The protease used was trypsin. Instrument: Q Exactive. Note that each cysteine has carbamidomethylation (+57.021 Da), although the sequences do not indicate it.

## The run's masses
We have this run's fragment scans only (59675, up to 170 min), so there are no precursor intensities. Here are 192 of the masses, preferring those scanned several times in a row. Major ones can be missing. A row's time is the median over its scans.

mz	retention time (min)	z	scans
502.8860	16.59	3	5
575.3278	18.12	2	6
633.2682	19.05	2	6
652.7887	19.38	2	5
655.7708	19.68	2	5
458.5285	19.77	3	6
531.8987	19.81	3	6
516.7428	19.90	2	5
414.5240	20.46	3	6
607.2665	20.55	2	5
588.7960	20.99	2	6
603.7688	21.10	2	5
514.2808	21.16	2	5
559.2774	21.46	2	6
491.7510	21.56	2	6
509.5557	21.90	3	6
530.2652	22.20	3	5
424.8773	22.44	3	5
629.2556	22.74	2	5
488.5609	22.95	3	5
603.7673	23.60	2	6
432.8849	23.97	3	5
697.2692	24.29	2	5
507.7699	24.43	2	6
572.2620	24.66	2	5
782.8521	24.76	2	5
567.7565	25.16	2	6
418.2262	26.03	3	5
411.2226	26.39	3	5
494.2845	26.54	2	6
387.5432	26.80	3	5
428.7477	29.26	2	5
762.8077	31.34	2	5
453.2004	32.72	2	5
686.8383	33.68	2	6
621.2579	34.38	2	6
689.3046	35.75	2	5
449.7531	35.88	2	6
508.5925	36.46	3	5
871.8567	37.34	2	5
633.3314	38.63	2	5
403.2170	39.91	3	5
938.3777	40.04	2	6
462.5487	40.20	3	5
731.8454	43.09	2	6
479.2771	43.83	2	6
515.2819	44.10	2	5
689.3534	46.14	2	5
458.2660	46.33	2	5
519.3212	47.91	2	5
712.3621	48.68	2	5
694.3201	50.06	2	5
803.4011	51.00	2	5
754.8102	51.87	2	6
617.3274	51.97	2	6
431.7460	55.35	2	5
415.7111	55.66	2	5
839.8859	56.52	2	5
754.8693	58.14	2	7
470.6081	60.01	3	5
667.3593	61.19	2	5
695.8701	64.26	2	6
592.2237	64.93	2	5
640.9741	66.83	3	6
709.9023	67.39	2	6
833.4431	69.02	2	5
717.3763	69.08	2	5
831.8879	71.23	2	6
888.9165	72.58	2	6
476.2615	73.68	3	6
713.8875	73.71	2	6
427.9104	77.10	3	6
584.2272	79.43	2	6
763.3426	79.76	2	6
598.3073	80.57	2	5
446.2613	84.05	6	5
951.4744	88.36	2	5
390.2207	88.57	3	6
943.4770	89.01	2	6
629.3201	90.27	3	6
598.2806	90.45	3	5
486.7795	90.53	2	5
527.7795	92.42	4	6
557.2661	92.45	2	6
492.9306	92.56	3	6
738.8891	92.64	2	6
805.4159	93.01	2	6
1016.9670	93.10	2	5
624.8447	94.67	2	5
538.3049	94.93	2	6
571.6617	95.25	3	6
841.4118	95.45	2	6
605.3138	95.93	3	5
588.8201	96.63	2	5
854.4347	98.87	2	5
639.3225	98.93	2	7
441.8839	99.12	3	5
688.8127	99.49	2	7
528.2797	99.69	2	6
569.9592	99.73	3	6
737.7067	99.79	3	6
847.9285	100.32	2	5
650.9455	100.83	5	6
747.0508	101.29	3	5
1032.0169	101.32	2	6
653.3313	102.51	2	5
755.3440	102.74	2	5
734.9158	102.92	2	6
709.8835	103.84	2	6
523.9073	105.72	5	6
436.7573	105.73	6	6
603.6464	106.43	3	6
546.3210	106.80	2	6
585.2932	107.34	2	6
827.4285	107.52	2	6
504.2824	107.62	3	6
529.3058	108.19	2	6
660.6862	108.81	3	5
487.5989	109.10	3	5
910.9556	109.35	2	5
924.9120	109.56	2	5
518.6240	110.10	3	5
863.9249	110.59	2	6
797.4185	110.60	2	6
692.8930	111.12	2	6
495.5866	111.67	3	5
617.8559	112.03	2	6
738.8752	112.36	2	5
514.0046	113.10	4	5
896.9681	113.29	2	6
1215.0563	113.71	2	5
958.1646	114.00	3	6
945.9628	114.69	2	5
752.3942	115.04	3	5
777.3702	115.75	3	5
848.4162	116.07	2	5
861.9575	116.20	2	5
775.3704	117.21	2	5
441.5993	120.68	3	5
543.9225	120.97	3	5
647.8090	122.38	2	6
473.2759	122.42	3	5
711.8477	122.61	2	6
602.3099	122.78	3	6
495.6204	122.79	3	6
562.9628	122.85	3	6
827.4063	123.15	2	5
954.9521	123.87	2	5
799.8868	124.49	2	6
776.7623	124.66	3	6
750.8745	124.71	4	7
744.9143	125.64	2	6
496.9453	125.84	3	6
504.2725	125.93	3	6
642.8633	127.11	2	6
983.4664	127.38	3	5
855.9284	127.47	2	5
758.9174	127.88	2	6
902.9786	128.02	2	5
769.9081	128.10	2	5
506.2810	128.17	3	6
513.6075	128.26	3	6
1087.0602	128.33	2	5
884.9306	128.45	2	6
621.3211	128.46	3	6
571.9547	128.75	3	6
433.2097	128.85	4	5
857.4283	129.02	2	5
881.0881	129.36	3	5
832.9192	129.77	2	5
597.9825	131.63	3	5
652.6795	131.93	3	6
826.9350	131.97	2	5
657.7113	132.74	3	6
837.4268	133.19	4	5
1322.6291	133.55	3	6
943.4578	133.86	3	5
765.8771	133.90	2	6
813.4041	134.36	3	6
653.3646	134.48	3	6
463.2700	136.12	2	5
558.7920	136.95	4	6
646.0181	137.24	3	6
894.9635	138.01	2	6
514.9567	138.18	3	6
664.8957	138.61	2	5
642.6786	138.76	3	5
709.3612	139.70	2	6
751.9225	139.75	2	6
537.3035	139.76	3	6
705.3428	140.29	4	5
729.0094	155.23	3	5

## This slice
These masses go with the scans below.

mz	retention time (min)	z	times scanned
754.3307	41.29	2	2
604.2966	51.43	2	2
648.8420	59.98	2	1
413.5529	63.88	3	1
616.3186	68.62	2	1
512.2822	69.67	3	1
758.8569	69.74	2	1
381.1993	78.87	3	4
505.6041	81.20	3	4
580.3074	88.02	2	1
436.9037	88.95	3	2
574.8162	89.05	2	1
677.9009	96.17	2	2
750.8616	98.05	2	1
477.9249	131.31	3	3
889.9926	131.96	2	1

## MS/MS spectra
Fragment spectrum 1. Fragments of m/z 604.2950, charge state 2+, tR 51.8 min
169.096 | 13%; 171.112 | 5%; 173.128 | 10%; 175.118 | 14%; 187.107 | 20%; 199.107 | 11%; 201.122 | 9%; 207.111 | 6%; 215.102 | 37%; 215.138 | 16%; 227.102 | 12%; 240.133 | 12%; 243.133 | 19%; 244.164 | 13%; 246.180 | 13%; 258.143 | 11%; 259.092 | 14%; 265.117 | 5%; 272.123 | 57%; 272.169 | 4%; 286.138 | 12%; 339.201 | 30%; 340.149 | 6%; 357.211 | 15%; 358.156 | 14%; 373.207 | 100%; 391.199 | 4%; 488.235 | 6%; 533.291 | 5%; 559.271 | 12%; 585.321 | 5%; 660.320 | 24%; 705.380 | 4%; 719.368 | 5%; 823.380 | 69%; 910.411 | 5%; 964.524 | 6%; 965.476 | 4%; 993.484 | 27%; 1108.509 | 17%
Likeliest peptide: VDGIYTADPEK, near certain, 99%
Peak assignments: y3 at 373.207, y7 at 823.380, b3 at 272.123, b2 at 215.102, y9 at 993.484, y6 at 660.320, a2 at 187.107, y10 at 1108.509, y5 at 559.271, PE internal at 227.102, DGI internal at 286.138, y2-H2O at 258.143, PE-CO internal at 199.107, y4 at 488.235, YT internal at 265.117, GI internal at 171.112

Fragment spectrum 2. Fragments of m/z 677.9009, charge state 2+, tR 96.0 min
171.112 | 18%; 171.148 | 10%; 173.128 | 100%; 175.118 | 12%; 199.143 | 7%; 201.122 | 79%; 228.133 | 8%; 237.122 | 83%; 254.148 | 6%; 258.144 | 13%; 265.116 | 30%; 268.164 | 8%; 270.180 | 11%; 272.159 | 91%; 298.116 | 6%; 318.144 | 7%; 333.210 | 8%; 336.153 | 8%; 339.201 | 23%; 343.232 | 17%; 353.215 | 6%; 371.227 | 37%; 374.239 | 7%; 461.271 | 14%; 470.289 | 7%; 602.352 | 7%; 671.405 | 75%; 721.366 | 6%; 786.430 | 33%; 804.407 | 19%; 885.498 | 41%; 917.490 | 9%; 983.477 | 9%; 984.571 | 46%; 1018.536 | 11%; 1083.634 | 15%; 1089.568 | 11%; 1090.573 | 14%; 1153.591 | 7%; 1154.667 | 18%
Likeliest peptide: AVTVVVDPIQSVK, likely, 75%
Peak assignments: VT-CO internal at 173.128, b3 at 272.159, VT internal at 201.122, y6 at 671.405, y9 at 984.571, y8 at 885.498, b4 at 371.227, y7 at 786.430, PIQ internal at 339.201, b2 at 171.112, a4 at 343.232, y10 at 1083.634, y4 at 461.271, VV-CO internal at 171.148, y3 at 333.210, VV internal at 199.143, b4-H2O at 353.215, b3-H2O at 254.148

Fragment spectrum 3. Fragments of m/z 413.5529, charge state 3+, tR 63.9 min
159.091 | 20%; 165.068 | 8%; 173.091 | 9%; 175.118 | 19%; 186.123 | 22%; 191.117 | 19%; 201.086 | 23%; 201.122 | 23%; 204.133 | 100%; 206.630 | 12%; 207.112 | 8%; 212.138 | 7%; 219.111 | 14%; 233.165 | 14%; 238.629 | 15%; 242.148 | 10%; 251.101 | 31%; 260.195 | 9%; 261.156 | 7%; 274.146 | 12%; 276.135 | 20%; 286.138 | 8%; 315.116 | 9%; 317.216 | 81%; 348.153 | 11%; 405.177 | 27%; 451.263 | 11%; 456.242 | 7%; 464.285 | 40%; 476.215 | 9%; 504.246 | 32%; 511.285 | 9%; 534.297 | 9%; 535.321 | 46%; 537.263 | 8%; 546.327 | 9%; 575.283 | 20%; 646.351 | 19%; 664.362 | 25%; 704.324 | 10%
Likeliest peptide: MKE[Methyl]TAEAFLGK, toss-up, 50% or MK[Methyl]ETAEAFLGK, long shot, 35%
Too few site-determining ions to place the modification firmly.
Peak assignments for the leading candidate: y2 at 204.133, y3 at 317.216, y5 at 535.321, y4 at 464.285, b4 at 504.246, y6 at 664.362, AE internal at 201.086, y2-H2O at 186.123, b5 at 575.283, y6-H2O at 646.351, AF-CO internal at 191.117, FL-CO internal at 233.165, AF internal at 219.111, EAF internal at 348.153, b6 at 704.324, TA internal at 173.091, FL internal at 261.156

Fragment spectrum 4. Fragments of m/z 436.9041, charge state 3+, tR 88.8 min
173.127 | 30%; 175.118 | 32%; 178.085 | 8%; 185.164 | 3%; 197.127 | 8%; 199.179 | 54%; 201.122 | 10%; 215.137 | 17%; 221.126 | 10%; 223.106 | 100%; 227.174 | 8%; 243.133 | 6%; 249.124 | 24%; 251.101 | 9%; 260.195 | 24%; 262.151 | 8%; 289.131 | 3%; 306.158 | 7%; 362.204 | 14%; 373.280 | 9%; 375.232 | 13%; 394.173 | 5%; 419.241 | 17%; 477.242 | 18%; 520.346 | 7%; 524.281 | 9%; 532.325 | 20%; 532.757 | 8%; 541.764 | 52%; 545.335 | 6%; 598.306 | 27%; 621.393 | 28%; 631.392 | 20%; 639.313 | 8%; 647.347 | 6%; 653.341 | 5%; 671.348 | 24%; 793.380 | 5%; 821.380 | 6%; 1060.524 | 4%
Likeliest peptide: LIESMAPGIISR + a sodium ion in place of a proton (+21.982 Da) (site open), very likely, 90%
Peak assignments: a2 at 199.179, y10 2+ at 541.764, y1 at 175.118, y11 2+ at 598.306, y3 at 375.232, y2 at 262.151, b2 at 227.174, y10-H2O 2+ at 532.757, y5 at 545.335, b8 at 821.380, a8 at 793.380

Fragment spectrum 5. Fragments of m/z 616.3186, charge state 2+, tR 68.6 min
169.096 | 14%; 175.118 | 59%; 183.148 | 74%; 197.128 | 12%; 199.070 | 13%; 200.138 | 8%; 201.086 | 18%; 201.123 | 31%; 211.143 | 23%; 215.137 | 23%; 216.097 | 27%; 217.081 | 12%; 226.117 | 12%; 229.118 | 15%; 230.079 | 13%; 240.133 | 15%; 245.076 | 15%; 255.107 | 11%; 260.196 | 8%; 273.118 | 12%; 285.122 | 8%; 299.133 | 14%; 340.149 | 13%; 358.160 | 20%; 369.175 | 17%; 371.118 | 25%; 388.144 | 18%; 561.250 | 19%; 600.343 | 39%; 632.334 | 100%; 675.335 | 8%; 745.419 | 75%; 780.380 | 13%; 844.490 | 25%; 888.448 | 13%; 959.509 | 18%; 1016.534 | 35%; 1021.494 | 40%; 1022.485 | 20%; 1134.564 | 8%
Likeliest peptide: TNGDVIGATLDR, near certain, 99%
Peak assignments: y6 at 632.334, y7 at 745.419, y1 at 175.118, y10 at 1016.534, LD-CO internal at 201.123, b2 at 216.097, y8 at 844.490, b4-NH3 at 371.118, TL internal at 215.137, y9 at 959.509, b4 at 388.144, LD internal at 229.118, b2-NH3 at 199.070, b3 at 273.118, TL-H2O internal at 197.128, b3-H2O at 255.107

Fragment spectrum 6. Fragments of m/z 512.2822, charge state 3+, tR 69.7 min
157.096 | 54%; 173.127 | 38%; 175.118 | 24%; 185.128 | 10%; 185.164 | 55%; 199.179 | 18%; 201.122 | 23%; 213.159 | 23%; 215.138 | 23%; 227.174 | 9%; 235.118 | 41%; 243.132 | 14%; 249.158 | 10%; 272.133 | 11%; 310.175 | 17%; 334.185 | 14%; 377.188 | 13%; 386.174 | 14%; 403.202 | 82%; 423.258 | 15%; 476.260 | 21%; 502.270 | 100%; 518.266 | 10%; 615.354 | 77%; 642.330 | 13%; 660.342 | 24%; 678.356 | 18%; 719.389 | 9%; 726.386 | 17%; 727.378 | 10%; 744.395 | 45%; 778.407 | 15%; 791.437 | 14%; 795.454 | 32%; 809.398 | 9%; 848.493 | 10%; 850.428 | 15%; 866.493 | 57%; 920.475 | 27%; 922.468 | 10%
Likeliest peptide: AAPHVTTLELVNNR, near certain, 99%
Peak assignments: y4 at 502.270, y3 at 403.202, y5 at 615.354, LV-CO internal at 185.164, y6 at 744.395, PH internal at 235.118, VT-CO internal at 173.127, b9 at 920.475, y1 at 175.118, b7-H2O at 660.342, VT internal at 201.122, TL internal at 215.138, LV internal at 213.159, b5 at 476.260, b7 at 678.356, y6-H2O at 726.386, y3-NH3 at 386.174, b8 at 791.437, PHV internal at 334.185, LE internal at 243.132, b4 at 377.188, y2-NH3 at 272.133

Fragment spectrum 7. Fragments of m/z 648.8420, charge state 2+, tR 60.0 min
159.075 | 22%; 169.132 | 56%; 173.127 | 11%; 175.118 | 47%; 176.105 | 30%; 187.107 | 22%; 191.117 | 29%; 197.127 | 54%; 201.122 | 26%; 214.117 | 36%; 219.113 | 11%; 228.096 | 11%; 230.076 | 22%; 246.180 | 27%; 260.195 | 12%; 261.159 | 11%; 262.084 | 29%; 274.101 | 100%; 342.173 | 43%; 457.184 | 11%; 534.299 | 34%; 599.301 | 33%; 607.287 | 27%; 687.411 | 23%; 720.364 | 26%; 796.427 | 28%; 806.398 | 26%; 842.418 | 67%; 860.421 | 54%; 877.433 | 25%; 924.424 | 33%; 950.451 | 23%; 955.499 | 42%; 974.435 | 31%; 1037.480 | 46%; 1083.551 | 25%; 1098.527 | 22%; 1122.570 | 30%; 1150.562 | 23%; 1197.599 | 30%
Likeliest peptide: VNQIGSVTESIK, carrying a sodium ion in place of a proton (+21.982 Da) at an undetermined site, very likely, 90%
Peak assignments: y8 at 842.418, b10 at 1037.480, b3 at 342.173, y9 at 955.499, b2 at 214.117, y5 at 599.301, y11 at 1197.599, a11 at 1122.570, y10 at 1083.551, b11 at 1150.562, b9 at 950.451, y2 at 260.195

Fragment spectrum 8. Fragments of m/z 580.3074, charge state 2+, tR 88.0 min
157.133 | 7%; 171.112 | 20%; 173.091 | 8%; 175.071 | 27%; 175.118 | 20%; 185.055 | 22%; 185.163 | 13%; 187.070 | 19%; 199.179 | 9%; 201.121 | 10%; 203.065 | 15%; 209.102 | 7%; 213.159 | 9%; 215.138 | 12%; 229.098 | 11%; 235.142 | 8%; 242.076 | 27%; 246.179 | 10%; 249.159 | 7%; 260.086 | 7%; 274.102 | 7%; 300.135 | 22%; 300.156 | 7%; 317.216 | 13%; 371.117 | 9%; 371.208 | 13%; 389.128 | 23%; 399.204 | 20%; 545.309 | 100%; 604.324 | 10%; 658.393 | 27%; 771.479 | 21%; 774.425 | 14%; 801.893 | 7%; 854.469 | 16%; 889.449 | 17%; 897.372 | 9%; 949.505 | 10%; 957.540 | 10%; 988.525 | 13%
Likeliest peptide: DSGELIPMAVK, near certain, 99%
Peak assignments: y5 at 545.309, y6 at 658.393, a2 at 175.071, b3-H2O at 242.076, b4 at 389.128, PMA internal at 300.135, b2-H2O at 185.055, y7 at 771.479, PMAV internal at 399.204, AV internal at 171.112, GE internal at 187.070, b2 at 203.065, y3 at 317.216, PM internal at 229.098, y2 at 246.179, y9 at 957.540, b4-H2O at 371.117, GEL internal at 300.156, b3 at 260.086, SGE internal at 274.102

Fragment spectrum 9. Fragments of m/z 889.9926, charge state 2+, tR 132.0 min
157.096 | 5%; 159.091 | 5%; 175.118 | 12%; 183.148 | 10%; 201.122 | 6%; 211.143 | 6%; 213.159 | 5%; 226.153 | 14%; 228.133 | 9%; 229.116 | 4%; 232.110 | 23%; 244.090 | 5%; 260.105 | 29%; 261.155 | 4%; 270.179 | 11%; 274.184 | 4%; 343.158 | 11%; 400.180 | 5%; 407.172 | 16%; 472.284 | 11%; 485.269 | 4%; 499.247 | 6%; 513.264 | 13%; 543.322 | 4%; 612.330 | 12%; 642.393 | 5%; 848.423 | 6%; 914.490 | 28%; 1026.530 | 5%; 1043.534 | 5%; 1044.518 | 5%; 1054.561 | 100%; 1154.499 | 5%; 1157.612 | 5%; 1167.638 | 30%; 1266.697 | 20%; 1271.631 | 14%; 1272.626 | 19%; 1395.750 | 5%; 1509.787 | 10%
Likeliest peptide: GVIDGAVIPWEVAPSIR, near certain, 99%
Peak assignments: y9 at 1054.561, y10 at 1167.638, y11 at 1266.697, b6 at 513.264, b7 at 612.330, y1 at 175.118, y4 at 472.284, b3 at 270.179, DGAV internal at 343.158, y14 at 1509.787, IP-CO internal at 183.148, GAV internal at 228.133, SI internal at 201.122, IP internal at 211.143, DGA internal at 244.090, b2 at 157.096, y6 at 642.393, W immonium at 159.091, VI internal at 213.159, y5 at 543.322, ID internal at 229.116, a6 at 485.269

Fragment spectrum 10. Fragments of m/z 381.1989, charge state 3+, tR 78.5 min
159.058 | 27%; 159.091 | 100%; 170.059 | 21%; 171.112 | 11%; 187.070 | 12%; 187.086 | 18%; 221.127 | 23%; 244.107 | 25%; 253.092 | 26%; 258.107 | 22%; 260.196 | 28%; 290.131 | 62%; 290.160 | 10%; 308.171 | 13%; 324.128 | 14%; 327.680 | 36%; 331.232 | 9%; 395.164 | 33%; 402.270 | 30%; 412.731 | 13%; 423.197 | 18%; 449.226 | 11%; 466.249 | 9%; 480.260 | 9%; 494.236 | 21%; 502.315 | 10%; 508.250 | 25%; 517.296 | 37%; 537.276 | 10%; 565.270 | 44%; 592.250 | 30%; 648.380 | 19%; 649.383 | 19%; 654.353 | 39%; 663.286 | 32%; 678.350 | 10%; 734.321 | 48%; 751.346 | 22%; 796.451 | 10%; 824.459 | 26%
Likeliest peptide: MWGLHDAAIK, near certain, 99%
Peak assignments: W immonium at 159.091, a2 at 290.131, y6 at 654.353, y5 at 517.296, y6 2+ at 327.680, HDAA internal at 395.164, y4 at 402.270, y2 at 260.196, y8 at 824.459, DAA internal at 258.107, GLHD internal at 423.197, HDA internal at 324.128, GLH internal at 308.171, y8 2+ at 412.731, y3 at 331.232

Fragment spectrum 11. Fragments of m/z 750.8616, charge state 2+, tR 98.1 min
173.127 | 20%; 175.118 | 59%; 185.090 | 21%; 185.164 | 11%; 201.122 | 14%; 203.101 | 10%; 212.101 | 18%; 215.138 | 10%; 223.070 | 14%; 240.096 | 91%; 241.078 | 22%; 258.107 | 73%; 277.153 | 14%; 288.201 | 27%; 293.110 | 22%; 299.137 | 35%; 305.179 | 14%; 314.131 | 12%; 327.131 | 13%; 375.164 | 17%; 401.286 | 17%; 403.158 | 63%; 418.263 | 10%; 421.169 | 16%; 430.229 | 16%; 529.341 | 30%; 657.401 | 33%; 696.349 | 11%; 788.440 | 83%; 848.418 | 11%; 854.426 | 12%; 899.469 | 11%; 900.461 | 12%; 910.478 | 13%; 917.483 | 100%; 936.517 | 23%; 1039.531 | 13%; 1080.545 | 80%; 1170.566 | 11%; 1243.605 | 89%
Likeliest peptide: EQYYEMQQILR, near certain, 99%
Peak assignments: y7 at 917.483, b2-H2O at 240.096, y9 at 1243.605, y6 at 788.440, y8 at 1080.545, b2 at 258.107, b3-H2O at 403.158, y1 at 175.118, YY-CO internal at 299.137, y5 at 657.401, y4 at 529.341, y2 at 288.201, b2-NH3 at 241.078, YE internal at 293.110, y3 at 401.286, b3 at 421.169, YY internal at 327.131, y7-NH3 at 900.461, y7-H2O at 899.469

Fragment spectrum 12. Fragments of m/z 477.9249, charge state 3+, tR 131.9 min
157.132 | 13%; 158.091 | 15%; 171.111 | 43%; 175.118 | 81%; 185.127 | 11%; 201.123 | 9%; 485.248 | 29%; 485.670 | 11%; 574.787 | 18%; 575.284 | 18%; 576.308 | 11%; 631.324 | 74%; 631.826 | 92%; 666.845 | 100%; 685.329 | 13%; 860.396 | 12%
Likeliest peptide: VALTGLAVAEYFR with a sodium ion in place of a proton (+21.982 Da); the site is not settled, toss-up, 40%
Peak assignments: y12 2+ at 666.845, y11 2+ isotope at 631.826, y1 at 175.118, y11 2+ at 631.324, b2 at 171.111, y3 at 485.248, y10 2+ isotope at 575.284, y10 2+ at 574.787, y1-NH3 at 158.091, AL-CO internal at 157.132, y7-NH3 at 860.396, AL internal at 185.127

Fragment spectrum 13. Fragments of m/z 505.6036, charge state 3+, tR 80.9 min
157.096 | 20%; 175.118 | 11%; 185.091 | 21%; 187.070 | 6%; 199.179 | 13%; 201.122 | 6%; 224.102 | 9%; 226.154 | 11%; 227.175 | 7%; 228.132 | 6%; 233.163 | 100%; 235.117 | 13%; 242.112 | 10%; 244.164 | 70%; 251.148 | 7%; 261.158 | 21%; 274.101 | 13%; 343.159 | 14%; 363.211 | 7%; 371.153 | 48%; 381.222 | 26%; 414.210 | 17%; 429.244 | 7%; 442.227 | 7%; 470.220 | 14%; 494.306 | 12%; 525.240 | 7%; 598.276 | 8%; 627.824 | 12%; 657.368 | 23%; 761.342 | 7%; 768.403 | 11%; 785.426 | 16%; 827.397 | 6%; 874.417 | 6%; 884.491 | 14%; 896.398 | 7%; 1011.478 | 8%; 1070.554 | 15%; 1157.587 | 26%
Likeliest peptide: IFPSGEVQYLHPK, near certain, 99%
Peak assignments: a2 at 233.163, y2 at 244.164, PSGE internal at 371.153, y10 at 1157.587, y3 at 381.222, y5 at 657.368, b2 at 261.158, PS internal at 185.091, PS-CO internal at 157.096, YLH internal at 414.210, y6 at 785.426, y9 at 1070.554, y7 at 884.491, PSGEV internal at 470.220, SGE internal at 274.101, HP internal at 235.117, y4 at 494.306, y11 2+ at 627.824, y2-H2O at 226.154, y6-NH3 at 768.403, PSG internal at 242.112, PSG-H2O internal at 224.102, PSGEVQ internal at 598.276, y3-H2O at 363.211, LH internal at 251.148, VQ internal at 228.132, GE internal at 187.070

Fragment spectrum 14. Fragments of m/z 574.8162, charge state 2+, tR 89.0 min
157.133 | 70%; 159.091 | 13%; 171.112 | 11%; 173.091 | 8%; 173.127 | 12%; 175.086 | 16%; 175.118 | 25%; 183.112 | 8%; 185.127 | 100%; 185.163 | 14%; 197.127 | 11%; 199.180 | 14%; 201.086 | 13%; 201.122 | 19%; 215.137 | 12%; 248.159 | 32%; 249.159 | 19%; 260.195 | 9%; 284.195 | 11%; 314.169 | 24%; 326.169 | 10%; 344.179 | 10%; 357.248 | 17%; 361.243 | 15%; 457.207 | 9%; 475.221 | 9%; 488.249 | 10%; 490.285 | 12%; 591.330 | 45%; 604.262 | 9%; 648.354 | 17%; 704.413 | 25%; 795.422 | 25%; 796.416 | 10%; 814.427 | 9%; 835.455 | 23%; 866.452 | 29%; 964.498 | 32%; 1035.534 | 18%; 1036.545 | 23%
Likeliest peptide: LAEMITEITK, near certain, 99%
Peak assignments: b2 at 185.127, a2 at 157.133, y5 at 591.330, y8 at 964.498, y2 at 248.159, y6 at 704.413, b3 at 314.169, y7 at 835.455, y9 isotope at 1036.545, y9 at 1035.534, y3 at 361.243, AE internal at 201.086, IT internal at 215.137, y4 at 490.285, IT-H2O internal at 197.127, ITE internal at 344.179, ITE-H2O internal at 326.169, EMIT internal at 475.221, AE-CO internal at 173.091

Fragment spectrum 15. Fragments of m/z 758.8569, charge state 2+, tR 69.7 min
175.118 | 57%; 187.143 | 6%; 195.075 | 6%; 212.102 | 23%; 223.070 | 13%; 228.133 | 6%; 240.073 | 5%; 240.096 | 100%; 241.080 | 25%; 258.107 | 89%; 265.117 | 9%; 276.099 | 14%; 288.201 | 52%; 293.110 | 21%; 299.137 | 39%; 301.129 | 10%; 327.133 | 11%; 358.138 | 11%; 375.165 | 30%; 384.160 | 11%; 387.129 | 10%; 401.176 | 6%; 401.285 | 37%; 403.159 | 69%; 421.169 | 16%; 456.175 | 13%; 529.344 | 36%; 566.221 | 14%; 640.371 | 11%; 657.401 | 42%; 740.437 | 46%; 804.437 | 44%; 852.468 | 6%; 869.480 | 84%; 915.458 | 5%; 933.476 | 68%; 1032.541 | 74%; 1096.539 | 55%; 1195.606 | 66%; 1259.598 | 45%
Relative to scan 11, the neutral mass is about 15.99 Da heavier. Shared peaks include scan 11's b2, b3, y1, y2, y3, y4 and y5. Shifted by that mass: scan 11's y6 to 804.437, y7 to 933.476, y8 to 1096.539, y9 to 1259.598.
Likeliest peptide: EQYYEM[Oxidation]QQILR, near certain, 99%
Peak assignments: b2-H2O at 240.096, b2 at 258.107, y7-CH4SO at 869.480, y8-CH4SO at 1032.541, b3-H2O at 403.159, y7 at 933.476, y9-CH4SO at 1195.606, y1 at 175.118, y8 at 1096.539, y2 at 288.201, y6-CH4SO at 740.437, y9 at 1259.598, y6 at 804.437, y5 at 657.401, YY-CO internal at 299.137, y3 at 401.285, y4 at 529.344, b2-NH3 at 241.080, YE internal at 293.110, b3 at 421.169, b4-H2O at 566.221, M[Oxidation]Q internal at 276.099, YYE internal at 456.175, YY internal at 327.133, y5-NH3 at 640.371, YE-CO internal at 265.117, y7-H2O at 915.458

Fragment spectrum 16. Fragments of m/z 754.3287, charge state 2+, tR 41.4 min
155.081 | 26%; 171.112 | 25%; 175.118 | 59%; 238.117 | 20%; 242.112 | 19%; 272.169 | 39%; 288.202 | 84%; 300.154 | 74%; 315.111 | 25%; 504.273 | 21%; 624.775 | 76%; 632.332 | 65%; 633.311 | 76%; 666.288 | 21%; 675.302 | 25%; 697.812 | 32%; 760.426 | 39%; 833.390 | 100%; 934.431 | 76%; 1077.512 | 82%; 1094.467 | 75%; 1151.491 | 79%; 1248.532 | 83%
Likeliest peptide: ASTPGCTAEACNLR, very likely, 90%
Peak assignments: y7 at 833.390, y2 at 288.202, y11 at 1248.532, y10 at 1151.491, y5 at 633.311, y11 2+ at 624.775, y8 at 934.431, y9 at 1094.467, y1 at 175.118, PG internal at 155.081, y12 2+ at 675.302, PGC internal at 315.111, y12-H2O 2+ at 666.288, b3-H2O at 242.112

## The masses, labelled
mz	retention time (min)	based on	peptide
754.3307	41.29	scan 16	ASTPGCTAEACNLR
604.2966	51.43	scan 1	VDGIYTADPEK
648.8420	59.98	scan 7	VNQIGSVTESIK with a sodium ion in place of a proton (+21.982 Da); the site is not settled
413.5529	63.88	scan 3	MKE[Methyl]TAEAFLGK (site uncertain)
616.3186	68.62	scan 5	TNGDVIGATLDR
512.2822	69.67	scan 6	AAPHVTTLELVNNR
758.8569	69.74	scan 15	EQYYEM[Oxidation]QQILR
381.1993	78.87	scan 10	MWGLHDAAIK
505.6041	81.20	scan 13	IFPSGEVQYLHPK
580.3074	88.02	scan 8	DSGELIPMAVK
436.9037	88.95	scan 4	LIESMAPGIISR, carrying a sodium ion in place of a proton (+21.982 Da) at an undetermined site
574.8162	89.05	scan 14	LAEMITEITK
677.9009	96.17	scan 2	AVTVVVDPIQSVK (uncertain)
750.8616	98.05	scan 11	EQYYEMQQILR
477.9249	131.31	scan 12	VALTGLAVAEYFR with a sodium ion in place of a proton (+21.982 Da) (unlocalised) (only a guess)
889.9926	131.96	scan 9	GVIDGAVIPWEVAPSIR